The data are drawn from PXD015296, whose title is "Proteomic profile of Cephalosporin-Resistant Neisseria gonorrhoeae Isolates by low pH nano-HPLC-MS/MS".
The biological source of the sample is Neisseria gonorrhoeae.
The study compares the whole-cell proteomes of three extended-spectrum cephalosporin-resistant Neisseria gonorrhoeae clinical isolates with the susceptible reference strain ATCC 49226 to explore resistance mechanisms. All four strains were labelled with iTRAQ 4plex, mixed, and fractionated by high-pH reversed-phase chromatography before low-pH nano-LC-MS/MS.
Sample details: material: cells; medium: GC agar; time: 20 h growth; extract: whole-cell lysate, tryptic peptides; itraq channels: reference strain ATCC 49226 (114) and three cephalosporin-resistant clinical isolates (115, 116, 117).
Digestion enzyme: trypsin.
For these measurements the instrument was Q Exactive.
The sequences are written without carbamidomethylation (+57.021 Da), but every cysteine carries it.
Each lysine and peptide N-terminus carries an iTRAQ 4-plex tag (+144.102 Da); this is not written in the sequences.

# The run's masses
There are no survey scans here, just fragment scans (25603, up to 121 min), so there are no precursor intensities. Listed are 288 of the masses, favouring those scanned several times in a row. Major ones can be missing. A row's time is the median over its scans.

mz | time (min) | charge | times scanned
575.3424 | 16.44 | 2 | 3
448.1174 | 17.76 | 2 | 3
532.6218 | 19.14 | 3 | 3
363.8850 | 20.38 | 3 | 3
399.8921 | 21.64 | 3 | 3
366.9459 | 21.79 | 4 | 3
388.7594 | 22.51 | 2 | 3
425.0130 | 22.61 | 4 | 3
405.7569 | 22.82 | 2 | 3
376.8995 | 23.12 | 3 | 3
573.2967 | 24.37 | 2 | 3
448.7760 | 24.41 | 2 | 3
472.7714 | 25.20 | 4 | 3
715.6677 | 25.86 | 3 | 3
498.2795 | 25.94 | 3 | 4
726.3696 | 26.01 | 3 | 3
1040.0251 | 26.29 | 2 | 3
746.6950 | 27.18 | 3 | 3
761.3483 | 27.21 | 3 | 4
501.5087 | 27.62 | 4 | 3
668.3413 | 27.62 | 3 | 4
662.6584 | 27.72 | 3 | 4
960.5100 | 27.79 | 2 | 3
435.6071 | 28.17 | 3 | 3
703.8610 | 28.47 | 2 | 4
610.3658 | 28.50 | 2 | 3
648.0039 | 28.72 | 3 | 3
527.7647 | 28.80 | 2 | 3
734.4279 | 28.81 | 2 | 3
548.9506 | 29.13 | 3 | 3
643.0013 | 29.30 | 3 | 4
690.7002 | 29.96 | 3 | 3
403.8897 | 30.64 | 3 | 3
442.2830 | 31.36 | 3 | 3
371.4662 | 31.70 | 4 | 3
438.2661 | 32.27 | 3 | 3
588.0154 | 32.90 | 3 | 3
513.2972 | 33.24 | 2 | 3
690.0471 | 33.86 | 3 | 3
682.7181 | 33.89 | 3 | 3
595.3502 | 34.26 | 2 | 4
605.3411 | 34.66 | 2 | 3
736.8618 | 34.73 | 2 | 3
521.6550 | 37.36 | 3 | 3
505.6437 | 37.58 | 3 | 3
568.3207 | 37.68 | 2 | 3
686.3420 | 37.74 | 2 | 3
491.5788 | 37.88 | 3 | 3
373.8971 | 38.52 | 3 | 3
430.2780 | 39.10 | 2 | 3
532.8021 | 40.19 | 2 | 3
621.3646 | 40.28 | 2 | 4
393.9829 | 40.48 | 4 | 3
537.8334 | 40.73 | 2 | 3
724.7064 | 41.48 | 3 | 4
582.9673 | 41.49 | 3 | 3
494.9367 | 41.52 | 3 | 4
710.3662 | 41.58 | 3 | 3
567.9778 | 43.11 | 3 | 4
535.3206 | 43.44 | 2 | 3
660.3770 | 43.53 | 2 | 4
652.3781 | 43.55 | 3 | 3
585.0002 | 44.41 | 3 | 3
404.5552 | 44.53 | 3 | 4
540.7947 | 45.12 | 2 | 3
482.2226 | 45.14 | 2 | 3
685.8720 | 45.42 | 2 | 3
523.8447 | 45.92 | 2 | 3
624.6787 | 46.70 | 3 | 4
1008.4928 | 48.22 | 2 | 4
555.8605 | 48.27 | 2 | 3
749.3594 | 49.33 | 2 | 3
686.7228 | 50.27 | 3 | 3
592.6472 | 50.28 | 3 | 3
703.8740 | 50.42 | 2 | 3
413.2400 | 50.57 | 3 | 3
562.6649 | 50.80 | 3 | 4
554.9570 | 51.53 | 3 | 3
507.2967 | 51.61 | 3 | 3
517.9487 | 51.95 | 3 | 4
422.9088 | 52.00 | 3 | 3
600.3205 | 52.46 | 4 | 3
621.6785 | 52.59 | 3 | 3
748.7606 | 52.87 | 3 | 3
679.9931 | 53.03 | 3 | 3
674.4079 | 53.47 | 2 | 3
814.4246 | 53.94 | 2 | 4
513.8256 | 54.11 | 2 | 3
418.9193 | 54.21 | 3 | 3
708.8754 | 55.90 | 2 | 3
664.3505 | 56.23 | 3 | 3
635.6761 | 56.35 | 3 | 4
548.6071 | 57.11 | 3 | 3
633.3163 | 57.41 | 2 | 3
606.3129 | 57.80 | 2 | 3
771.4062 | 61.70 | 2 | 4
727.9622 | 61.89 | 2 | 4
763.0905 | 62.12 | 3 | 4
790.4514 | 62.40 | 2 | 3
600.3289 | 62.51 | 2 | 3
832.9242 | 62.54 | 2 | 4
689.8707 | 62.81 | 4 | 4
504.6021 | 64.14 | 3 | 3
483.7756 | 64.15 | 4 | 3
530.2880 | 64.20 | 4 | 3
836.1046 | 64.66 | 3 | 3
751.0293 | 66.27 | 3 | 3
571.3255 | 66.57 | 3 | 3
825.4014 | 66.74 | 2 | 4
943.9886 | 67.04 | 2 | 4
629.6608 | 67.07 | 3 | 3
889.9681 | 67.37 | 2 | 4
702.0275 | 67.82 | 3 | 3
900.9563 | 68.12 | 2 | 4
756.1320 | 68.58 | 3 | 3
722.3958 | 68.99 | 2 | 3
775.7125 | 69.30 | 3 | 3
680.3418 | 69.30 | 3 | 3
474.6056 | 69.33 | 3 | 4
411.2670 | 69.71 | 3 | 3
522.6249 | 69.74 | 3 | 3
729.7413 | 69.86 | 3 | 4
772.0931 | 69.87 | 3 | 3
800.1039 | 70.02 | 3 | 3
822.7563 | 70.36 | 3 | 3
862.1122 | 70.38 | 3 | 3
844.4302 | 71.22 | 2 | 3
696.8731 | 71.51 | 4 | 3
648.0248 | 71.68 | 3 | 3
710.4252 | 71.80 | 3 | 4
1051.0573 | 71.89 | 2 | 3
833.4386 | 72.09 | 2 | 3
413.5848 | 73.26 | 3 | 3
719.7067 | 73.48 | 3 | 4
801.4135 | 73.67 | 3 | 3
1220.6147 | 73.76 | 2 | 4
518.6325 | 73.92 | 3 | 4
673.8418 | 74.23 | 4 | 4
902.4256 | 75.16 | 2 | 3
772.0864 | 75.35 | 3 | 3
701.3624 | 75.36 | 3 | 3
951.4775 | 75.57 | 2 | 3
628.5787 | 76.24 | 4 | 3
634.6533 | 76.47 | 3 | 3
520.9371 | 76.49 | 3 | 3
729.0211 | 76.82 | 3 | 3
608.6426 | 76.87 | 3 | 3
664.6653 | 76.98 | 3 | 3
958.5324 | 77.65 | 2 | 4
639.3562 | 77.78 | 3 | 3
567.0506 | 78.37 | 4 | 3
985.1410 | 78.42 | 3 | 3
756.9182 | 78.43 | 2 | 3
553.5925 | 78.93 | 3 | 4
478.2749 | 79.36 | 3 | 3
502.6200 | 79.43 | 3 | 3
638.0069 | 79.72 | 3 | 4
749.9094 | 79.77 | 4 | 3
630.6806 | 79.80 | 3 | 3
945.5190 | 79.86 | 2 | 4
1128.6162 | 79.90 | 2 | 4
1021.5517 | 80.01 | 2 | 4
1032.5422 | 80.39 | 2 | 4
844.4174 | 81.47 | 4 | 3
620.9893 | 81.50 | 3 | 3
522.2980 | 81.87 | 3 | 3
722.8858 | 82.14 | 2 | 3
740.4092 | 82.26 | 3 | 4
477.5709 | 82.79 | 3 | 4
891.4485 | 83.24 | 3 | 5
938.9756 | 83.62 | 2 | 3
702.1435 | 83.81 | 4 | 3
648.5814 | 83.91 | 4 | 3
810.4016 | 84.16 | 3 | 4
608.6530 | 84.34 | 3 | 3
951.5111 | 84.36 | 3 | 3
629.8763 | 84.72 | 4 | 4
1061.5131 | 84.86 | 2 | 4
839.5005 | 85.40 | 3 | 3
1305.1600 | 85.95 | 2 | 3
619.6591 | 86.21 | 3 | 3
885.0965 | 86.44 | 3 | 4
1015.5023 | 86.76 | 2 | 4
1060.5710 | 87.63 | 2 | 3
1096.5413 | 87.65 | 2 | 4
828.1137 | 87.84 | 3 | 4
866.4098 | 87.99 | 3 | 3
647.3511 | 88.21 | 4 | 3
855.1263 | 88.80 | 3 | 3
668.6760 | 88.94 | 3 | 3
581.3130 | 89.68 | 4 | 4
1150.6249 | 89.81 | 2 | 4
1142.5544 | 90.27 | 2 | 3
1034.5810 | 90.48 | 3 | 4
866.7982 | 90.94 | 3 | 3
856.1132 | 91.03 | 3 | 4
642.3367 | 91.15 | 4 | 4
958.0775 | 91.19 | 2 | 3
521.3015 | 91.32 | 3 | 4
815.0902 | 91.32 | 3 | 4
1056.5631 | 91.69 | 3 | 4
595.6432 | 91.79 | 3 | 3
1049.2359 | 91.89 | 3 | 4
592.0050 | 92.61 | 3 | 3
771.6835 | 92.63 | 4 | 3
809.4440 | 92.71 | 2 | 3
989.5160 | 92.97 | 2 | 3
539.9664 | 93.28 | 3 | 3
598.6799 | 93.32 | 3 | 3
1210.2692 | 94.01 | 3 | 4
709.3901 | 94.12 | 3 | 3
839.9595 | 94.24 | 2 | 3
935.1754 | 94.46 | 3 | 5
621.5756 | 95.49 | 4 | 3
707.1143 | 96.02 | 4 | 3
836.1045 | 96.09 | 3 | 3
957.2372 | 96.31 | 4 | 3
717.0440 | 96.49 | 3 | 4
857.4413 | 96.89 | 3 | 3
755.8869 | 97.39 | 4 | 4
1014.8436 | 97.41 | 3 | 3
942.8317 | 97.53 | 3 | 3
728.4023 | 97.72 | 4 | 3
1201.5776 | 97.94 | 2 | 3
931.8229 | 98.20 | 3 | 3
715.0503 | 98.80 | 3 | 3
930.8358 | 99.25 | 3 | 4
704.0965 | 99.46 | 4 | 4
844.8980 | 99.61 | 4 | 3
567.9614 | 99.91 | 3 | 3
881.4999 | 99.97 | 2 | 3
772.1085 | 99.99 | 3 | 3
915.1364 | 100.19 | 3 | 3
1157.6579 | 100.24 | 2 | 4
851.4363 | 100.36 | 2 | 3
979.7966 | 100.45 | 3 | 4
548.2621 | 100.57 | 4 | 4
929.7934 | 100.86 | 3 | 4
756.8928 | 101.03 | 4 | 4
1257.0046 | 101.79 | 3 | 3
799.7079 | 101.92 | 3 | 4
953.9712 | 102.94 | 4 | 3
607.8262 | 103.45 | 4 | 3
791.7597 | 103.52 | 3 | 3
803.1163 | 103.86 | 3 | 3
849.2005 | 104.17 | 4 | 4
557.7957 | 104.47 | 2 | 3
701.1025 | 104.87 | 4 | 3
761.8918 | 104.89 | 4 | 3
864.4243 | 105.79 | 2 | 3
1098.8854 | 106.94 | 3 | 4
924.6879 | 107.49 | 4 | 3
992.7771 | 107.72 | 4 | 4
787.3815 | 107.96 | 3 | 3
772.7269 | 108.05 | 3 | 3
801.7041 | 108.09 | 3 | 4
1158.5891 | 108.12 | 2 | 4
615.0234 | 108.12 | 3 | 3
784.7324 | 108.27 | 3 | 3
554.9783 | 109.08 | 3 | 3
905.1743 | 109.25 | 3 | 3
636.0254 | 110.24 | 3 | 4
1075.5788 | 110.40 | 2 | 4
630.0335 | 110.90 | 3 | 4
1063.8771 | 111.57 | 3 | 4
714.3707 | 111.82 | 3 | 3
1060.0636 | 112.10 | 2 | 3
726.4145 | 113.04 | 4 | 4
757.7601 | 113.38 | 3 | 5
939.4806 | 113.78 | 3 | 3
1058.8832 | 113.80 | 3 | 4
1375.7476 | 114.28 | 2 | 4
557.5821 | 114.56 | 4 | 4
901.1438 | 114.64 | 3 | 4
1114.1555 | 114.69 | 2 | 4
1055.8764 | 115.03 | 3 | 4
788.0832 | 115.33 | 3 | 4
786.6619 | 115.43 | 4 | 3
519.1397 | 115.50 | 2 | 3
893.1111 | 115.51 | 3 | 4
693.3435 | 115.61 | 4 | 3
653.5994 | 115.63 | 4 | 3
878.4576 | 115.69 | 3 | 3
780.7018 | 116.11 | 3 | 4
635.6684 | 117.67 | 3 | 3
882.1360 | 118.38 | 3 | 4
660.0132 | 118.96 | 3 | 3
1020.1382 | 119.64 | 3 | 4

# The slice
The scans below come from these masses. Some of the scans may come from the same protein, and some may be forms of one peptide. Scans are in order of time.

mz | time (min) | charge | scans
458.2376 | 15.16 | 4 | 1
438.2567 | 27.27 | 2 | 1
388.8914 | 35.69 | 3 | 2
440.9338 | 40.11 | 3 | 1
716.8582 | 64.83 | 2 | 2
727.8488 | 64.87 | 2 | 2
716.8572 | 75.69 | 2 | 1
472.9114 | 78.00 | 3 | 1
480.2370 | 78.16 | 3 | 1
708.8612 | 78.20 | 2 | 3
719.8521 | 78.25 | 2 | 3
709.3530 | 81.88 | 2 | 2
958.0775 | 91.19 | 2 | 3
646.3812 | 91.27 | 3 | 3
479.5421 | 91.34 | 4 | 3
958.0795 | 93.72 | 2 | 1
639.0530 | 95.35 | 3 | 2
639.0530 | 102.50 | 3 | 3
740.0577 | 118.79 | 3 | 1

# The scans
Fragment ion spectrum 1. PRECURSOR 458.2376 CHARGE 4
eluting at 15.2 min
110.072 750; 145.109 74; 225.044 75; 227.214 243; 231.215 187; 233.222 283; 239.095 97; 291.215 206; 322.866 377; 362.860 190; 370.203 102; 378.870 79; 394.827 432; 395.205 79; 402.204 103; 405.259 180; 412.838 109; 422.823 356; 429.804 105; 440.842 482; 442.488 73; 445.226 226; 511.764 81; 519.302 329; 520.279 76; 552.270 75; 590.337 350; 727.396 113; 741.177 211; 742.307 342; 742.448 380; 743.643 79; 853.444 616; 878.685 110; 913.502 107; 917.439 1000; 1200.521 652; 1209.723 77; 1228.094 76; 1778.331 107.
Peptide: RPM(ox)SGNNVSHANNK, probability 0.99
Protein: Large ribosomal subunit protein bL28 (rpmB, Q5F682)
Marked peaks:
110.072 750 = imm. H; 145.109 74 = intact tag; 225.044 75 = n/a; 227.214 243 = n/a; 231.215 187 = n/a; 233.222 283 = n/a; 239.095 97 = n/a; 291.215 206 = y_1; 322.866 377 = n/a; 362.860 190 = n/a; 370.203 102 = n/a; 378.870 79 = n/a; 394.827 432 = n/a; 395.205 79 = VSHA internal; 402.204 103 = b_6 2+; 405.259 180 = y_2; 412.838 109 = n/a; 422.823 356 = n/a; 429.804 105 = n/a; 440.842 482 = n/a; 442.488 73 = n/a; 445.226 226 = n/a; 511.764 81 = n/a; 519.302 329 = y_3; 520.279 76 = n/a; 552.270 75 = b_9 2+; 590.337 350 = y_4; 727.396 113 = y_5; 741.177 211 = n/a; 742.307 342 = n/a; 742.448 380 = n/a; 743.643 79 = n/a; 853.444 616 = b_7-CH4SO; 878.685 110 = n/a; 913.502 107 = y_7; 917.439 1000 = b_7; 1200.521 652 = n/a; 1209.723 77 = n/a; 1228.094 76 = n/a; 1778.331 107 = n/a.

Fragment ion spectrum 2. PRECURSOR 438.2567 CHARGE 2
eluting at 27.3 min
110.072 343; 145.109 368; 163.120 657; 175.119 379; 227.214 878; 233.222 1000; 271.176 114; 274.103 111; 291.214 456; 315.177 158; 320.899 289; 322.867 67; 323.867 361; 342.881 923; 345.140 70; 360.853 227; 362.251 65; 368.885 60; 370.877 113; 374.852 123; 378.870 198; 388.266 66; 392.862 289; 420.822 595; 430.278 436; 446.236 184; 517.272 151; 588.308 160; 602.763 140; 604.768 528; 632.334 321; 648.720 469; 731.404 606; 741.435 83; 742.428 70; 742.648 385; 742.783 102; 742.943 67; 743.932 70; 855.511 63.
Peptide: VSN(deam)AALR, probability 0.80
Protein: Large ribosomal subunit protein bL28 (rpmB, Q5F682), if the peptide is right
Marked peaks:
110.072 343 = n/a; 145.109 368 = intact tag; 163.120 657 = n/a; 175.119 379 = y_1; 227.214 878 = n/a; 233.222 1000 = n/a; 271.176 114 = y_2-NH3; 274.103 111 = n/a; 291.214 456 = n/a; 315.177 158 = n/a; 320.899 289 = n/a; 322.867 67 = n/a; 323.867 361 = n/a; 342.881 923 = n/a; 345.140 70 = n/a; 360.853 227 = n/a; 362.251 65 = n/a; 368.885 60 = n/a; 370.877 113 = n/a; 374.852 123 = n/a; 378.870 198 = n/a; 388.266 66 = n/a; 392.862 289 = n/a; 420.822 595 = n/a; 430.278 436 = y_4; 446.236 184 = b_3; 517.272 151 = b_4; 588.308 160 = b_5; 602.763 140 = n/a; 604.768 528 = n/a; 632.334 321 = y_6; 648.720 469 = n/a; 731.404 606 = n/a; 741.435 83 = n/a; 742.428 70 = n/a; 742.648 385 = n/a; 742.783 102 = n/a; 742.943 67 = n/a; 743.932 70 = n/a; 855.511 63 = n/a.

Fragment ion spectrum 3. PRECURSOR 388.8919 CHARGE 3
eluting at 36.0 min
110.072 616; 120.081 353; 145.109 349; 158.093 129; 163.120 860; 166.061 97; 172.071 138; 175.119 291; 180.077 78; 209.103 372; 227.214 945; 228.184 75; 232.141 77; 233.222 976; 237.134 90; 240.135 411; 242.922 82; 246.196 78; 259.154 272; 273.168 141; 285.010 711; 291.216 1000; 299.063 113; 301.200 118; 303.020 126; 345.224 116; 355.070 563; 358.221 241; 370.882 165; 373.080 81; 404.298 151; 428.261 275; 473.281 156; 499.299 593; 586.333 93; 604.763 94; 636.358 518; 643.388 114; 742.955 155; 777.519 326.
Peptide: none found

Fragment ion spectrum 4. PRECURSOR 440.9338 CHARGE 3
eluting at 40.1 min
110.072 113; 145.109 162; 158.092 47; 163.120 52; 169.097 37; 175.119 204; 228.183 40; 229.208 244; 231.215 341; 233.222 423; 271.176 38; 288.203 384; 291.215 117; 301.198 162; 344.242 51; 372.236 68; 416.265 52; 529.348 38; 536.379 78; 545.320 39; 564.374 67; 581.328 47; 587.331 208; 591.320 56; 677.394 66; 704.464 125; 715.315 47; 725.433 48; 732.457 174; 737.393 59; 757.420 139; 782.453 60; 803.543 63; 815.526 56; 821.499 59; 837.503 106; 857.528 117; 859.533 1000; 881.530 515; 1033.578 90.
Peptide: FKPAVSDIR, probability 0.99
Protein: VapD (D5K9H0)
Marked peaks:
110.072 113 = n/a; 145.109 162 = intact tag; 158.092 47 = y_1-NH3; 163.120 52 = n/a; 169.097 37 = n/a; 175.119 204 = y_1; 228.183 40 = n/a; 229.208 244 = n/a; 231.215 341 = n/a; 233.222 423 = n/a; 271.176 38 = y_2-NH3; 288.203 384 = y_2; 291.215 117 = n/a; 301.198 162 = n/a; 344.242 51 = n/a; 372.236 68 = n/a; 416.265 52 = b_5 2+; 529.348 38 = n/a; 536.379 78 = a_2; 545.320 39 = n/a; 564.374 67 = b_2; 581.328 47 = n/a; 587.331 208 = n/a; 591.320 56 = n/a; 677.394 66 = n/a; 704.464 125 = a_4; 715.315 47 = n/a; 725.433 48 = n/a; 732.457 174 = b_4; 737.393 59 = n/a; 757.420 139 = y_7; 782.453 60 = n/a; 803.543 63 = n/a; 815.526 56 = n/a; 821.499 59 = n/a; 837.503 106 = n/a; 857.528 117 = n/a; 859.533 1000 = n/a; 881.530 515 = n/a; 1033.578 90 = n/a.

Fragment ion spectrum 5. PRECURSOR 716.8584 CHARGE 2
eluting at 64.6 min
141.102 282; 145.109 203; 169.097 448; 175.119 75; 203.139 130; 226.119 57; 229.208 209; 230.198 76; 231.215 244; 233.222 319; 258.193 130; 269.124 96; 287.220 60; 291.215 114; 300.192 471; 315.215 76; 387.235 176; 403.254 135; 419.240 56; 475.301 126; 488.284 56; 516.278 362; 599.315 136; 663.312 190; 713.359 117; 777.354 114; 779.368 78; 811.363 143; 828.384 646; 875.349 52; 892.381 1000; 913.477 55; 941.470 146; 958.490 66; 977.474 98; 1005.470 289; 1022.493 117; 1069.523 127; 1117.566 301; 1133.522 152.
Peptide: IEEM(ox)NDLQPAL, probability 0.99
Protein: VapD (D5K9H0)
Marked peaks:
141.102 282 = PA-CO internal; 145.109 203 = intact tag; 169.097 448 = PA internal; 175.119 75 = n/a; 203.139 130 = y_2; 226.119 57 = QP internal; 229.208 209 = n/a; 230.198 76 = a_1; 231.215 244 = n/a; 233.222 319 = n/a; 258.193 130 = b_1; 269.124 96 = n/a; 287.220 60 = n/a; 291.215 114 = n/a; 300.192 471 = y_3; 315.215 76 = n/a; 387.235 176 = b_2; 403.254 135 = n/a; 419.240 56 = n/a; 475.301 126 = n/a; 488.284 56 = a_3; 516.278 362 = b_3; 599.315 136 = b_4-CH4SO; 663.312 190 = b_4; 713.359 117 = b_5-CH4SO; 777.354 114 = b_5; 779.368 78 = n/a; 811.363 143 = n/a; 828.384 646 = b_6-CH4SO; 875.349 52 = b_6-NH3; 892.381 1000 = b_6; 913.477 55 = n/a; 941.470 146 = b_7-CH4SO; 958.490 66 = n/a; 977.474 98 = a_7; 1005.470 289 = b_7; 1022.493 117 = n/a; 1069.523 127 = b_8-CH4SO; 1117.566 301 = n/a; 1133.522 152 = b_8.

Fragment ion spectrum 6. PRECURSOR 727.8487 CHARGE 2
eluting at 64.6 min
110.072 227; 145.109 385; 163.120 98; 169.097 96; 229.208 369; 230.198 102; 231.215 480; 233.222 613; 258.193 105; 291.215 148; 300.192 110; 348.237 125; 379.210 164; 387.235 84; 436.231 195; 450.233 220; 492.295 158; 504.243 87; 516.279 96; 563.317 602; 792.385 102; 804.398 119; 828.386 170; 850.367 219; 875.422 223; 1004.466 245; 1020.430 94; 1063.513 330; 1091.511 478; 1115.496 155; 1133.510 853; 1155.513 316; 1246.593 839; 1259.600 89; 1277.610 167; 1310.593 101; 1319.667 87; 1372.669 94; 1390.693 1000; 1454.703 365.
Peptide: no peptide assigned

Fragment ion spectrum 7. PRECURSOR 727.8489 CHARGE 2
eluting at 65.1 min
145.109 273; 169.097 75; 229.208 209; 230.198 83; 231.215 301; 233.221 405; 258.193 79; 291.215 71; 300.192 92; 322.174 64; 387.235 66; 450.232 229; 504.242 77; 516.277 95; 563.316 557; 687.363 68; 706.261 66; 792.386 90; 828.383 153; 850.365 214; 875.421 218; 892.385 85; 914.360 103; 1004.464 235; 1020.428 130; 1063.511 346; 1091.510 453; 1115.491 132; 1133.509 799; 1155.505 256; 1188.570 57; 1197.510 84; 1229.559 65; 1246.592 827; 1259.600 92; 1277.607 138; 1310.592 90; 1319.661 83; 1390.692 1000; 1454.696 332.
Peptide: none found

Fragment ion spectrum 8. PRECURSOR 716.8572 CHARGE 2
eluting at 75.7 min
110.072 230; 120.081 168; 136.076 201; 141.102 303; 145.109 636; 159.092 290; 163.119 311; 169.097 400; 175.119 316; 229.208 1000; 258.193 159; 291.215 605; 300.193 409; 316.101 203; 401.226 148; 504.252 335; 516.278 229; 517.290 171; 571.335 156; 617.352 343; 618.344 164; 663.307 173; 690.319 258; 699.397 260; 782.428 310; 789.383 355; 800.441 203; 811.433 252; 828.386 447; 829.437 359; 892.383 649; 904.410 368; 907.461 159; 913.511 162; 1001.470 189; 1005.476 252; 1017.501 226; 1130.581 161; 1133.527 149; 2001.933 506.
Same precursor as scan 5, but 11 min later. The peaks in common include scan 5's b_1, b_3, b_4, b_6, b_7, b_8 and y_3.
Peptide: IEEM(ox)NDLQPAL, probability 0.99
Protein: VapD (D5K9H0)
Marked peaks:
110.072 230 = n/a; 120.081 168 = n/a; 136.076 201 = n/a; 141.102 303 = n/a; 145.109 636 = intact tag; 159.092 290 = n/a; 163.119 311 = n/a; 169.097 400 = n/a; 175.119 316 = n/a; 229.208 1000 = n/a; 258.193 159 = b_1; 291.215 605 = n/a; 300.193 409 = y_3; 316.101 203 = n/a; 401.226 148 = n/a; 504.252 335 = n/a; 516.278 229 = b_3; 517.290 171 = n/a; 571.335 156 = n/a; 617.352 343 = n/a; 618.344 164 = n/a; 663.307 173 = b_4; 690.319 258 = n/a; 699.397 260 = n/a; 782.428 310 = n/a; 789.383 355 = n/a; 800.441 203 = n/a; 811.433 252 = n/a; 828.386 447 = b_6-CH4SO; 829.437 359 = n/a; 892.383 649 = b_6; 904.410 368 = n/a; 907.461 159 = n/a; 913.511 162 = n/a; 1001.470 189 = n/a; 1005.476 252 = b_7; 1017.501 226 = n/a; 1130.581 161 = n/a; 1133.527 149 = b_8; 2001.933 506 = n/a.

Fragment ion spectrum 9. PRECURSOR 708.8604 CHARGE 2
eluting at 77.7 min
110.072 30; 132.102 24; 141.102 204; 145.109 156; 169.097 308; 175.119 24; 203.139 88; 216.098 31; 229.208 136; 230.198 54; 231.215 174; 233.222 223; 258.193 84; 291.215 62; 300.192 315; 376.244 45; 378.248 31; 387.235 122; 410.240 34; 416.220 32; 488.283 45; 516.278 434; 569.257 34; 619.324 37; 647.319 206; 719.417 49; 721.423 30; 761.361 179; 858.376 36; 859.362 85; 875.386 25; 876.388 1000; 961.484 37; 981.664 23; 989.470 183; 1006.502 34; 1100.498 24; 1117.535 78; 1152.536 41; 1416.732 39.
Against scan 8, this peptide measures about 15.99 Da lighter. Recurring here: that scan's b_1, b_3 and y_3. Moved by the same mass: scan 8's b_4 to 647.319, b_6 to 876.388, b_7 to 989.470, b_8 to 1117.535.
Peptide: IEEMNDLQPAL, probability 0.99
Protein: VapD (D5K9H0)
Marked peaks:
110.072 30 = n/a; 132.102 24 = y_1; 141.102 204 = PA-CO internal; 145.109 156 = intact tag; 169.097 308 = PA internal; 175.119 24 = n/a; 203.139 88 = y_2; 216.098 31 = n/a; 229.208 136 = n/a; 230.198 54 = a_1; 231.215 174 = n/a; 233.222 223 = n/a; 258.193 84 = b_1; 291.215 62 = n/a; 300.192 315 = y_3; 376.244 45 = n/a; 378.248 31 = n/a; 387.235 122 = b_2; 410.240 34 = y_4-H2O; 416.220 32 = n/a; 488.283 45 = a_3; 516.278 434 = b_3; 569.257 34 = n/a; 619.324 37 = a_4; 647.319 206 = b_4; 719.417 49 = n/a; 721.423 30 = n/a; 761.361 179 = b_5; 858.376 36 = b_6-H2O; 859.362 85 = b_6-NH3; 875.386 25 = n/a; 876.388 1000 = b_6; 961.484 37 = a_7; 981.664 23 = n/a; 989.470 183 = b_7; 1006.502 34 = n/a; 1100.498 24 = b_8-NH3; 1117.535 78 = b_8; 1152.536 41 = n/a; 1416.732 39 = n/a.

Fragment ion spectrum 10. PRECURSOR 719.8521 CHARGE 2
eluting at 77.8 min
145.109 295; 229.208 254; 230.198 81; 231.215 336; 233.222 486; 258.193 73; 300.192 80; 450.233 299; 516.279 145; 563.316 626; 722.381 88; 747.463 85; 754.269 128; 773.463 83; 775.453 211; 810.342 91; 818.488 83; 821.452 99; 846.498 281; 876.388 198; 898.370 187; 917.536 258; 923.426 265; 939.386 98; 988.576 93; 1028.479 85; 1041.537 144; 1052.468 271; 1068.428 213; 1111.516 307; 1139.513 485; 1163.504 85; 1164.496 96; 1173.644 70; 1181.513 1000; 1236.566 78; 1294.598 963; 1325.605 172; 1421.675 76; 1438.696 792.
Peptide: not identified

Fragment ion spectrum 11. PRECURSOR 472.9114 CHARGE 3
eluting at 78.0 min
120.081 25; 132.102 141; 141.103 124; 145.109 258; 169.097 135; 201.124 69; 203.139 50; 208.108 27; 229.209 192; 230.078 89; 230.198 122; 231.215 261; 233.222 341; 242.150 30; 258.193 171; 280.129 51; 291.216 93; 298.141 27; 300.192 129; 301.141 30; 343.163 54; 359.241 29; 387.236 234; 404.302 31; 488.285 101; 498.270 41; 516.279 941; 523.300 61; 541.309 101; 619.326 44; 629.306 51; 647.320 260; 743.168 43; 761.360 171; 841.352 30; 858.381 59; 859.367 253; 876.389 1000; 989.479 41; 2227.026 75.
The same neutral mass as scan 9, in a different charge state and at about the same time. Recurring here: scan 9's b_3, b_4, b_5, b_6, b_7, y_1, y_2 and y_3.
Peptide: IEEMNDLQPAL, probability 0.99
Protein: VapD (D5K9H0)
Marked peaks:
120.081 25 = n/a; 132.102 141 = y_1; 141.103 124 = PA-CO internal; 145.109 258 = intact tag; 169.097 135 = PA internal; 201.124 69 = n/a; 203.139 50 = y_2; 208.108 27 = n/a; 229.209 192 = n/a; 230.078 89 = ND internal; 230.198 122 = a_1; 231.215 261 = n/a; 233.222 341 = n/a; 242.150 30 = LQ internal; 258.193 171 = b_1; 280.129 51 = n/a; 291.216 93 = n/a; 298.141 27 = n/a; 300.192 129 = y_3; 301.141 30 = n/a; 343.163 54 = NDL internal; 359.241 29 = a_2; 387.236 234 = b_2; 404.302 31 = n/a; 488.285 101 = a_3; 498.270 41 = b_3-H2O; 516.279 941 = b_3; 523.300 61 = n/a; 541.309 101 = n/a; 619.326 44 = a_4; 629.306 51 = b_4-H2O; 647.320 260 = b_4; 743.168 43 = n/a; 761.360 171 = b_5; 841.352 30 = n/a; 858.381 59 = b_6-H2O; 859.367 253 = b_6-NH3; 876.389 1000 = b_6; 989.479 41 = b_7; 2227.026 75 = n/a.

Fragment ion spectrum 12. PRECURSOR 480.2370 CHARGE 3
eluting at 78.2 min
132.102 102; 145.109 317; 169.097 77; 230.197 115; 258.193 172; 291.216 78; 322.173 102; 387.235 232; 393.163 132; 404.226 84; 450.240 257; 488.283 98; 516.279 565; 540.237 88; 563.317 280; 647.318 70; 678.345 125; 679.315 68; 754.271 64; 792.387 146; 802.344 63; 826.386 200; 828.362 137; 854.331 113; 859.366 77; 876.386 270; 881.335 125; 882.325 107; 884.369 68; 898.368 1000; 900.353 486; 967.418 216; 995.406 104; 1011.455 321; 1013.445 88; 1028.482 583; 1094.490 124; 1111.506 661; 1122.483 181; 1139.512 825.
Relative to scan 11, this peptide measures about 21.98 Da heavier. Recurring here: that scan's b_1, b_2, b_3, b_4 and y_1. Moved by the same mass: scan 11's b_6 to 898.368, b_7 to 1011.455.
Peptide: IEEMNDLQPAL plus a sodium ion in place of a proton (+21.982 Da), site not determined, probability 0.90
Protein: VapD (D5K9H0)
Marked peaks:
132.102 102 = y_1; 145.109 317 = intact tag; 169.097 77 = PA internal; 230.197 115 = a_1; 258.193 172 = b_1; 291.216 78 = n/a; 322.173 102 = n/a; 387.235 232 = b_2; 393.163 132 = n/a; 404.226 84 = n/a; 450.240 257 = n/a; 488.283 98 = a_3; 516.279 565 = b_3; 540.237 88 = n/a; 563.317 280 = n/a; 647.318 70 = b_4; 678.345 125 = y_6; 679.315 68 = n/a; 754.271 64 = n/a; 792.387 146 = y_7; 802.344 63 = n/a; 826.386 200 = n/a; 828.362 137 = n/a; 854.331 113 = n/a; 859.366 77 = n/a; 876.386 270 = n/a; 881.335 125 = b_6-NH3; 882.325 107 = n/a; 884.369 68 = n/a; 898.368 1000 = b_6; 900.353 486 = n/a; 967.418 216 = n/a; 995.406 104 = n/a; 1011.455 321 = b_7; 1013.445 88 = n/a; 1028.482 583 = n/a; 1094.490 124 = n/a; 1111.506 661 = n/a; 1122.483 181 = b_8-NH3; 1139.512 825 = b_8.

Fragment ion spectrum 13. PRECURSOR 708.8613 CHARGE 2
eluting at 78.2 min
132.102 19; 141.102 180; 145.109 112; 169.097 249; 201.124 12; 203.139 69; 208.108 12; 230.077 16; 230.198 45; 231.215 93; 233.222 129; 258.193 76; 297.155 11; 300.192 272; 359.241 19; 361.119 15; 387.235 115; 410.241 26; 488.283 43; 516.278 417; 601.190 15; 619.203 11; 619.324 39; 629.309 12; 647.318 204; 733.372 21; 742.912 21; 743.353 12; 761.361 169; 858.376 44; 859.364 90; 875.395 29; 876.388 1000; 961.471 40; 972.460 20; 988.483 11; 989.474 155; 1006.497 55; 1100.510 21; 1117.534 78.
The same precursor as scan 9. Shared peaks include scan 9's b_4, b_5, b_6, b_7, b_8, y_1, y_2 and y_3.
Peptide: IEEMNDLQPAL, probability 0.99
Protein: VapD (D5K9H0)
Marked peaks:
132.102 19 = y_1; 141.102 180 = PA-CO internal; 145.109 112 = intact tag; 169.097 249 = PA internal; 201.124 12 = n/a; 203.139 69 = y_2; 208.108 12 = n/a; 230.077 16 = ND internal; 230.198 45 = a_1; 231.215 93 = n/a; 233.222 129 = n/a; 258.193 76 = b_1; 297.155 11 = QPA internal; 300.192 272 = y_3; 359.241 19 = a_2; 361.119 15 = MND internal; 387.235 115 = b_2; 410.241 26 = y_4-H2O; 488.283 43 = a_3; 516.278 417 = b_3; 601.190 15 = n/a; 619.203 11 = n/a; 619.324 39 = a_4; 629.309 12 = b_4-H2O; 647.318 204 = b_4; 733.372 21 = n/a; 742.912 21 = n/a; 743.353 12 = b_5-H2O; 761.361 169 = b_5; 858.376 44 = b_6-H2O; 859.364 90 = b_6-NH3; 875.395 29 = n/a; 876.388 1000 = b_6; 961.471 40 = a_7; 972.460 20 = n/a; 988.483 11 = n/a; 989.474 155 = b_7; 1006.497 55 = n/a; 1100.510 21 = b_8-NH3; 1117.534 78 = b_8.

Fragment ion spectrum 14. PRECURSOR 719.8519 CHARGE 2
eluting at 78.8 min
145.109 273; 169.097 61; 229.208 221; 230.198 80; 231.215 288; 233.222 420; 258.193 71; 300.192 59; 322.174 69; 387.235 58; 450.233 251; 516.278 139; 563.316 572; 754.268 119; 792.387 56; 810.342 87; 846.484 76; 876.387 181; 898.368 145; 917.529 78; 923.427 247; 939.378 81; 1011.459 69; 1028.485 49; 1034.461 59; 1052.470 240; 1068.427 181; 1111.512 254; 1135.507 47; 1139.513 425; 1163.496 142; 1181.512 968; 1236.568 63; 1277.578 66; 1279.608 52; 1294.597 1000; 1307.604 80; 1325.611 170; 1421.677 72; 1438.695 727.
Same neutral mass as scan 12, in a different charge state. Shared peaks include scan 12's b_1, b_2, b_3, b_6, b_7, b_8 and y_7.
Peptide: IEEMNDLQPAL with a sodium ion in place of a proton (+21.982 Da); the site is not settled, probability 0.90
Protein: VapD (D5K9H0)
Marked peaks:
145.109 273 = intact tag; 169.097 61 = n/a; 229.208 221 = n/a; 230.198 80 = a_1; 231.215 288 = n/a; 233.222 420 = n/a; 258.193 71 = b_1; 300.192 59 = y_3; 322.174 69 = n/a; 387.235 58 = b_2; 450.233 251 = n/a; 516.278 139 = b_3; 563.316 572 = n/a; 754.268 119 = n/a; 792.387 56 = y_7; 810.342 87 = n/a; 846.484 76 = n/a; 876.387 181 = n/a; 898.368 145 = b_6; 917.529 78 = n/a; 923.427 247 = y_8; 939.378 81 = n/a; 1011.459 69 = b_7; 1028.485 49 = n/a; 1034.461 59 = y_9-H2O; 1052.470 240 = y_9; 1068.427 181 = n/a; 1111.512 254 = a_8; 1135.507 47 = n/a; 1139.513 425 = b_8; 1163.496 142 = y_10-H2O; 1181.512 968 = y_10; 1236.568 63 = b_9; 1277.578 66 = n/a; 1279.608 52 = a_10; 1294.597 1000 = n/a; 1307.604 80 = b_10; 1325.611 170 = n/a; 1421.677 72 = n/a; 1438.695 727 = precursor.

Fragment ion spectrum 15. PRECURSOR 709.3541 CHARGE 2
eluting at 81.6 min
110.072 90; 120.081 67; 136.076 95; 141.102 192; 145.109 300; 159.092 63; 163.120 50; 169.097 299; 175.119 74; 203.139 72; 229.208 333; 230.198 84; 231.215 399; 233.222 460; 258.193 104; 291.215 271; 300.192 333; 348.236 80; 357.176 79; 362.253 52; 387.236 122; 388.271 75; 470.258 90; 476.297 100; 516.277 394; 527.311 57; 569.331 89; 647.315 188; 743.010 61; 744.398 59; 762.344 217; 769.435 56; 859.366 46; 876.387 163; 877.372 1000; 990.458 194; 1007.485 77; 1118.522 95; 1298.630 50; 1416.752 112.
Against scan 11, this peptide measures about 0.98 Da heavier. Shared peaks include that scan's b_1, b_2, b_3, b_4, y_2 and y_3. Moved by the same mass: that scan's b_5 to 762.344, b_6 to 877.372, b_7 to 990.458.
Peptide: IEEMN(deam)DLQPAL, probability 0.99
Protein: VapD (D5K9H0)
Marked peaks:
110.072 90 = n/a; 120.081 67 = n/a; 136.076 95 = n/a; 141.102 192 = PA-CO internal; 145.109 300 = intact tag; 159.092 63 = n/a; 163.120 50 = n/a; 169.097 299 = PA internal; 175.119 74 = n/a; 203.139 72 = y_2; 229.208 333 = n/a; 230.198 84 = a_1; 231.215 399 = n/a; 233.222 460 = n/a; 258.193 104 = b_1; 291.215 271 = n/a; 300.192 333 = y_3; 348.236 80 = n/a; 357.176 79 = DLQ internal; 362.253 52 = n/a; 387.236 122 = b_2; 388.271 75 = n/a; 470.258 90 = n/a; 476.297 100 = n/a; 516.277 394 = b_3; 527.311 57 = n/a; 569.331 89 = n/a; 647.315 188 = b_4; 743.010 61 = n/a; 744.398 59 = n/a; 762.344 217 = b_5; 769.435 56 = n/a; 859.366 46 = b_6-H2O; 876.387 163 = n/a; 877.372 1000 = b_6; 990.458 194 = b_7; 1007.485 77 = n/a; 1118.522 95 = b_8; 1298.630 50 = n/a; 1416.752 112 = n/a.

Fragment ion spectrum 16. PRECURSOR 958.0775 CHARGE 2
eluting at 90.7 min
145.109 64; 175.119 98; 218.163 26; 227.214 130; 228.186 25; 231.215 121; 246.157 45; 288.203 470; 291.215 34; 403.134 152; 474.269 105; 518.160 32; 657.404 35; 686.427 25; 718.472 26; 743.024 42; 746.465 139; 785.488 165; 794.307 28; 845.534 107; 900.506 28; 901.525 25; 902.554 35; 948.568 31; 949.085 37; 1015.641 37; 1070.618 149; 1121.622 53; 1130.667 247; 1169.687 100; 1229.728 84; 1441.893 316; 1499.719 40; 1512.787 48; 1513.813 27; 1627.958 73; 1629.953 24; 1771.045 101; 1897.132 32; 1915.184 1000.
Peptide: TIDKVGIDVVLADLR, probability 0.99
Protein: Large ribosomal subunit protein bL28 (rpmB, Q5F682)
Marked peaks:
145.109 64 = intact tag; 175.119 98 = y_1; 218.163 26 = a_1; 227.214 130 = n/a; 228.186 25 = n/a; 231.215 121 = n/a; 246.157 45 = b_1; 288.203 470 = y_2; 291.215 34 = n/a; 403.134 152 = n/a; 474.269 105 = b_3; 518.160 32 = n/a; 657.404 35 = n/a; 686.427 25 = y_6; 718.472 26 = a_4; 743.024 42 = n/a; 746.465 139 = b_4; 785.488 165 = y_7; 794.307 28 = n/a; 845.534 107 = b_5; 900.506 28 = y_8; 901.525 25 = n/a; 902.554 35 = b_6; 948.568 31 = n/a; 949.085 37 = n/a; 1015.641 37 = b_7; 1070.618 149 = y_10; 1121.622 53 = n/a; 1130.667 247 = b_8; 1169.687 100 = y_11; 1229.728 84 = b_9; 1441.893 316 = b_11; 1499.719 40 = n/a; 1512.787 48 = n/a; 1513.813 27 = n/a; 1627.958 73 = b_13; 1629.953 24 = n/a; 1771.045 101 = n/a; 1897.132 32 = n/a; 1915.184 1000 = n/a.

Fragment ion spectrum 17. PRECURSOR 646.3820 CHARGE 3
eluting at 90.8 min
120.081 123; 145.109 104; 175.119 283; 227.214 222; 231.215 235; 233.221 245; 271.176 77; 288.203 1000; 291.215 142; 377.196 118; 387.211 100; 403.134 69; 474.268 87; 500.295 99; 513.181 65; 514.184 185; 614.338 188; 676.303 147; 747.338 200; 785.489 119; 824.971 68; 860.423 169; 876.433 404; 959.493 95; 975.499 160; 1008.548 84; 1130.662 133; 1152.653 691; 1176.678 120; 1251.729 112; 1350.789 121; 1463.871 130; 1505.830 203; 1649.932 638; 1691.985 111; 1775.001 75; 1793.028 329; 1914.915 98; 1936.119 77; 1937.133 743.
Compared with scan 16, this peptide measures about 21.98 Da heavier. Shared peaks include that scan's b_3, y_1, y_2 and y_7. Moved by the same mass: scan 16's b_8 to 1152.653, b_9 to 1251.729, b_11 to 1463.871, b_13 to 1649.932.
Peptide: TIDKVGIDVVLADLR, carrying a sodium ion in place of a proton (+21.982 Da) at an undetermined site, probability 0.90
Protein: Large ribosomal subunit protein bL28 (rpmB, Q5F682)
Marked peaks:
120.081 123 = n/a; 145.109 104 = intact tag; 175.119 283 = y_1; 227.214 222 = n/a; 231.215 235 = n/a; 233.221 245 = n/a; 271.176 77 = y_2-NH3; 288.203 1000 = y_2; 291.215 142 = n/a; 377.196 118 = n/a; 387.211 100 = n/a; 403.134 69 = n/a; 474.268 87 = b_3; 500.295 99 = n/a; 513.181 65 = n/a; 514.184 185 = n/a; 614.338 188 = n/a; 676.303 147 = n/a; 747.338 200 = n/a; 785.489 119 = y_7; 824.971 68 = n/a; 860.423 169 = n/a; 876.433 404 = n/a; 959.493 95 = n/a; 975.499 160 = n/a; 1008.548 84 = n/a; 1130.662 133 = n/a; 1152.653 691 = b_8; 1176.678 120 = n/a; 1251.729 112 = b_9; 1350.789 121 = b_10; 1463.871 130 = b_11; 1505.830 203 = n/a; 1649.932 638 = b_13; 1691.985 111 = y_14; 1775.001 75 = n/a; 1793.028 329 = n/a; 1914.915 98 = n/a; 1936.119 77 = n/a; 1937.133 743 = precursor.

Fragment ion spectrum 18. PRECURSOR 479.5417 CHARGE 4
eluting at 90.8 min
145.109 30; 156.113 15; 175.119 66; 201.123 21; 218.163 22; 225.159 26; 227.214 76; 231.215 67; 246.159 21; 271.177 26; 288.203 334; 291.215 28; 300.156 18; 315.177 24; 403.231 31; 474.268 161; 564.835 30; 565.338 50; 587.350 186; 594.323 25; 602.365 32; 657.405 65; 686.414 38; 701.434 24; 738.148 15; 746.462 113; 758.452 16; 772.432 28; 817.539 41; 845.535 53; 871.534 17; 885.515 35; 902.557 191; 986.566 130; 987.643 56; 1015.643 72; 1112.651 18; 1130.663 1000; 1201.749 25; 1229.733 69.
Same neutral mass as scan 16, at another charge and at about the same time. The peaks in common include scan 16's b_5, b_6, b_7, b_8, b_9, y_1, y_2 and y_6.
Peptide: TIDKVGIDVVLADLR, probability 0.99
Protein: Large ribosomal subunit protein bL28 (rpmB, Q5F682)
Marked peaks:
145.109 30 = intact tag; 156.113 15 = n/a; 175.119 66 = y_1; 201.123 21 = n/a; 218.163 22 = a_1; 225.159 26 = n/a; 227.214 76 = n/a; 231.215 67 = n/a; 246.159 21 = b_1; 271.177 26 = y_2-NH3; 288.203 334 = y_2; 291.215 28 = n/a; 300.156 18 = LAD internal; 315.177 24 = n/a; 403.231 31 = y_3; 474.268 161 = b_3; 564.835 30 = n/a; 565.338 50 = n/a; 587.350 186 = y_5; 594.323 25 = n/a; 602.365 32 = n/a; 657.405 65 = n/a; 686.414 38 = y_6; 701.434 24 = n/a; 738.148 15 = n/a; 746.462 113 = b_4; 758.452 16 = n/a; 772.432 28 = n/a; 817.539 41 = a_5; 845.535 53 = b_5; 871.534 17 = n/a; 885.515 35 = b_6-NH3; 902.557 191 = b_6; 986.566 130 = n/a; 987.643 56 = a_7; 1015.643 72 = b_7; 1112.651 18 = b_8-H2O; 1130.663 1000 = b_8; 1201.749 25 = n/a; 1229.733 69 = b_9.

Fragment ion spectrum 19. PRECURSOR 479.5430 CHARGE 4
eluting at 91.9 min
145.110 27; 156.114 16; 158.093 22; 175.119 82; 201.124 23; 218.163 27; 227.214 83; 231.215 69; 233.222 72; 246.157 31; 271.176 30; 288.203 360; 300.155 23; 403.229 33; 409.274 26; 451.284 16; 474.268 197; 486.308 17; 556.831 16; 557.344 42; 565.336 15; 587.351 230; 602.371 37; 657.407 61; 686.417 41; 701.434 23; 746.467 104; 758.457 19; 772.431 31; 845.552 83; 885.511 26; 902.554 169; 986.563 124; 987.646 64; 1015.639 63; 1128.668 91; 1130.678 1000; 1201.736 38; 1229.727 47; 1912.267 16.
Same neutral mass as scan 16, in a different charge state. Shared peaks include scan 16's b_3, b_4, b_6, b_7, b_9, y_1, y_2 and y_6.
Peptide: TIDKVGIDVVLADLR, probability 0.99
Protein: Large ribosomal subunit protein bL28 (rpmB, Q5F682)
Marked peaks:
145.110 27 = intact tag; 156.114 16 = n/a; 158.093 22 = y_1-NH3; 175.119 82 = y_1; 201.124 23 = n/a; 218.163 27 = a_1; 227.214 83 = n/a; 231.215 69 = n/a; 233.222 72 = n/a; 246.157 31 = b_1; 271.176 30 = y_2-NH3; 288.203 360 = y_2; 300.155 23 = LAD internal; 403.229 33 = y_3; 409.274 26 = n/a; 451.284 16 = n/a; 474.268 197 = b_3; 486.308 17 = n/a; 556.831 16 = b_8-H2O 2+; 557.344 42 = n/a; 565.336 15 = n/a; 587.351 230 = y_5; 602.371 37 = n/a; 657.407 61 = n/a; 686.417 41 = y_6; 701.434 23 = n/a; 746.467 104 = b_4; 758.457 19 = n/a; 772.431 31 = n/a; 845.552 83 = n/a; 885.511 26 = n/a; 902.554 169 = b_6; 986.563 124 = n/a; 987.646 64 = a_7; 1015.639 63 = b_7; 1128.668 91 = n/a; 1130.678 1000 = n/a; 1201.736 38 = a_9; 1229.727 47 = b_9; 1912.267 16 = n/a.

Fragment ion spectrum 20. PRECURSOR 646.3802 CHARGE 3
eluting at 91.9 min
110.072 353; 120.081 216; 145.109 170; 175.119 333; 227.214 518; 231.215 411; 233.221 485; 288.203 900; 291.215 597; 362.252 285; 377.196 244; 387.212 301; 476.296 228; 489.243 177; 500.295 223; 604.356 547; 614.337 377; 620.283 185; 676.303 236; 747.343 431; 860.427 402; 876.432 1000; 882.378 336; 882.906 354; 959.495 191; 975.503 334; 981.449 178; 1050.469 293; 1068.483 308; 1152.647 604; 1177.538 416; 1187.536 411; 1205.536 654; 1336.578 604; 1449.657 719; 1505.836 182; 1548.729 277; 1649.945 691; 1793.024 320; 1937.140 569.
Peptide: no confident match

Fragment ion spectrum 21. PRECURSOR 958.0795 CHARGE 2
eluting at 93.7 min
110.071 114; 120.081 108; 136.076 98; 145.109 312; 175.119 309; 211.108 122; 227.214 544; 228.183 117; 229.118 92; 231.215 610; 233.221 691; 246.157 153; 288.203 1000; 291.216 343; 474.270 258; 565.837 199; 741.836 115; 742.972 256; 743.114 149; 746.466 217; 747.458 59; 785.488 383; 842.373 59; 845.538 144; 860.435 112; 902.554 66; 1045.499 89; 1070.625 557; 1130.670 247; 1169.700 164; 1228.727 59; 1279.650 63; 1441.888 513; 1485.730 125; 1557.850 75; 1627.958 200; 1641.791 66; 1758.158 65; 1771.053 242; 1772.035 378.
Same neutral mass as scan 19, in a different charge state, but 2 min later. Recurring here: scan 19's b_1, b_3, b_4, b_6, y_1 and y_2.
Peptide: TIDKVGIDVVLADLR, probability 0.99
Protein: Large ribosomal subunit protein bL28 (rpmB, Q5F682)
Marked peaks:
110.071 114 = n/a; 120.081 108 = n/a; 136.076 98 = n/a; 145.109 312 = intact tag; 175.119 309 = y_1; 211.108 122 = n/a; 227.214 544 = n/a; 228.183 117 = n/a; 229.118 92 = ID internal; 231.215 610 = n/a; 233.221 691 = n/a; 246.157 153 = b_1; 288.203 1000 = y_2; 291.216 343 = n/a; 474.270 258 = b_3; 565.837 199 = b_8 2+; 741.836 115 = n/a; 742.972 256 = n/a; 743.114 149 = n/a; 746.466 217 = b_4; 747.458 59 = n/a; 785.488 383 = y_7; 842.373 59 = n/a; 845.538 144 = b_5; 860.435 112 = n/a; 902.554 66 = b_6; 1045.499 89 = n/a; 1070.625 557 = y_10; 1130.670 247 = b_8; 1169.700 164 = y_11; 1228.727 59 = n/a; 1279.650 63 = n/a; 1441.888 513 = b_11; 1485.730 125 = n/a; 1557.850 75 = n/a; 1627.958 200 = b_13; 1641.791 66 = n/a; 1758.158 65 = n/a; 1771.053 242 = n/a; 1772.035 378 = n/a.

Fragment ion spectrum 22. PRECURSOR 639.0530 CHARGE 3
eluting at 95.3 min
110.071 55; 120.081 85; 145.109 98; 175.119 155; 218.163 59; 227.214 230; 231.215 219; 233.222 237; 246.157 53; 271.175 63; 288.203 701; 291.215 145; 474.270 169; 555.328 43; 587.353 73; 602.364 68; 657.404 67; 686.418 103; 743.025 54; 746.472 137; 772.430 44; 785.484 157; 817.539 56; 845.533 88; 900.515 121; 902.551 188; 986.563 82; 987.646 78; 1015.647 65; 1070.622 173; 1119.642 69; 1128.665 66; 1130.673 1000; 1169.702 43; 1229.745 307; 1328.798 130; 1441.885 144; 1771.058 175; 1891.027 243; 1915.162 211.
Same neutral mass as scan 18, at another charge, but 5 min later. The peaks in common include scan 18's b_6, b_7, b_8, b_9, y_1, y_2, y_5 and y_6.
Peptide: TIDKVGIDVVLADLR, probability 0.99
Protein: Large ribosomal subunit protein bL28 (rpmB, Q5F682)
Marked peaks:
110.071 55 = n/a; 120.081 85 = n/a; 145.109 98 = intact tag; 175.119 155 = y_1; 218.163 59 = a_1; 227.214 230 = n/a; 231.215 219 = n/a; 233.222 237 = n/a; 246.157 53 = b_1; 271.175 63 = y_2-NH3; 288.203 701 = y_2; 291.215 145 = n/a; 474.270 169 = b_3; 555.328 43 = n/a; 587.353 73 = y_5; 602.364 68 = n/a; 657.404 67 = n/a; 686.418 103 = y_6; 743.025 54 = n/a; 746.472 137 = b_4; 772.430 44 = n/a; 785.484 157 = y_7; 817.539 56 = a_5; 845.533 88 = b_5; 900.515 121 = y_8; 902.551 188 = b_6; 986.563 82 = n/a; 987.646 78 = a_7; 1015.647 65 = b_7; 1070.622 173 = y_10; 1119.642 69 = n/a; 1128.665 66 = n/a; 1130.673 1000 = b_8; 1169.702 43 = y_11; 1229.745 307 = b_9; 1328.798 130 = b_10; 1441.885 144 = b_11; 1771.058 175 = n/a; 1891.027 243 = n/a; 1915.162 211 = n/a.

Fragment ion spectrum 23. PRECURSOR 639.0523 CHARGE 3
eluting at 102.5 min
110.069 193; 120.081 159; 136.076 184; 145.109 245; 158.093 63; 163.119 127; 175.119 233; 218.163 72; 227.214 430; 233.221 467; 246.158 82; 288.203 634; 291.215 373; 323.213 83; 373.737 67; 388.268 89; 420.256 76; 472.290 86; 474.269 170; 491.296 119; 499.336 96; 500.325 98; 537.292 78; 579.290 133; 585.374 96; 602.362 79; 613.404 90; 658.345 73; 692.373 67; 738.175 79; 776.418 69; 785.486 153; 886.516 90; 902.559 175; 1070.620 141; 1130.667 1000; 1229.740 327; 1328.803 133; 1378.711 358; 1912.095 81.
The same precursor as scan 22, but 7 min later. The peaks in common include scan 22's b_6, b_8, b_9, b_10, y_1, y_2, y_7 and y_10.
Peptide: TIDKVGIDVVLADLR, probability 0.99
Protein: Large ribosomal subunit protein bL28 (rpmB, Q5F682)
Marked peaks:
110.069 193 = n/a; 120.081 159 = n/a; 136.076 184 = n/a; 145.109 245 = intact tag; 158.093 63 = y_1-NH3; 163.119 127 = n/a; 175.119 233 = y_1; 218.163 72 = a_1; 227.214 430 = n/a; 233.221 467 = n/a; 246.158 82 = b_1; 288.203 634 = y_2; 291.215 373 = n/a; 323.213 83 = n/a; 373.737 67 = b_4 2+; 388.268 89 = n/a; 420.256 76 = n/a; 472.290 86 = n/a; 474.269 170 = b_3; 491.296 119 = n/a; 499.336 96 = n/a; 500.325 98 = n/a; 537.292 78 = n/a; 579.290 133 = n/a; 585.374 96 = n/a; 602.362 79 = n/a; 613.404 90 = n/a; 658.345 73 = n/a; 692.373 67 = n/a; 738.175 79 = n/a; 776.418 69 = n/a; 785.486 153 = y_7; 886.516 90 = n/a; 902.559 175 = b_6; 1070.620 141 = y_10; 1130.667 1000 = b_8; 1229.740 327 = b_9; 1328.803 133 = b_10; 1378.711 358 = n/a; 1912.095 81 = n/a.

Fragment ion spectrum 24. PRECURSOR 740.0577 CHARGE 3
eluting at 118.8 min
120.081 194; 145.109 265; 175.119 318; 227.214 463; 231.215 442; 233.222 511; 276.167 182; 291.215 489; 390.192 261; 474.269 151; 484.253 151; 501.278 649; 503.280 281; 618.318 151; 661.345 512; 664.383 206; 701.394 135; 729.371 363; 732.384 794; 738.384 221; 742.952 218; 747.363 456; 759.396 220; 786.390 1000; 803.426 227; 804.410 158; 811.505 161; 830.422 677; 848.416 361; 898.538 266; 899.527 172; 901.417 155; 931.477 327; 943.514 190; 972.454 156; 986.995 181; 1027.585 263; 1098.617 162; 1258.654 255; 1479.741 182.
Peptide: no peptide assigned

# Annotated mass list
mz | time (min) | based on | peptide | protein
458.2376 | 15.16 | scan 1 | RPM(ox)SGNNVSHANNK | rpmB
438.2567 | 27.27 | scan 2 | VSN(deam)AALR (uncertain) | rpmB, if the peptide is right
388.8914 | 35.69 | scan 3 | unassigned | -
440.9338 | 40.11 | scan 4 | FKPAVSDIR | VapD (D5K9H0)
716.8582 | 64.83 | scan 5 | IEEM(ox)NDLQPAL | VapD (D5K9H0)
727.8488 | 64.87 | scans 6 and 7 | unassigned | -
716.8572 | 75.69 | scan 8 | IEEM(ox)NDLQPAL | VapD (D5K9H0)
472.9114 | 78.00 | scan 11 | IEEMNDLQPAL | VapD (D5K9H0)
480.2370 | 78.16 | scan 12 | IEEMNDLQPAL + a sodium ion in place of a proton (+21.982 Da) (site open) | VapD (D5K9H0)
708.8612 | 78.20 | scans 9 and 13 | IEEMNDLQPAL | VapD (D5K9H0)
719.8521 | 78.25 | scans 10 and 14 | IEEMNDLQPAL with a sodium ion in place of a proton (+21.982 Da); the site is not settled | VapD (D5K9H0)
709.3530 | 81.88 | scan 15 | IEEMN(deam)DLQPAL | VapD (D5K9H0)
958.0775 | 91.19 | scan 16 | TIDKVGIDVVLADLR | rpmB
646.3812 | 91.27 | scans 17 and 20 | TIDKVGIDVVLADLR with a sodium ion in place of a proton (+21.982 Da) (unlocalised) | rpmB
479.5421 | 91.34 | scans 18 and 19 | TIDKVGIDVVLADLR | rpmB
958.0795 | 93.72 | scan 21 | TIDKVGIDVVLADLR | rpmB
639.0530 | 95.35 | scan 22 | TIDKVGIDVVLADLR | rpmB
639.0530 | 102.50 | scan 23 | TIDKVGIDVVLADLR | rpmB
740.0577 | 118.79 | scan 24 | unassigned | -

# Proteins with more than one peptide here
- Scans 1, 16, 17, 18, 19, 21, 22 and 23: 2 peptides of Large ribosomal subunit protein bL28 (rpmB, Q5F682). These scans cover residues 11-24 and 58-72 of its 77 residues. Scan 2 may belong here too.
- Scans 4, 5, 8, 9, 11, 12, 13, 14 and 15: 2 peptides of VapD (D5K9H0). These scans cover residues 88-96 and 100-110 of its 110 residues.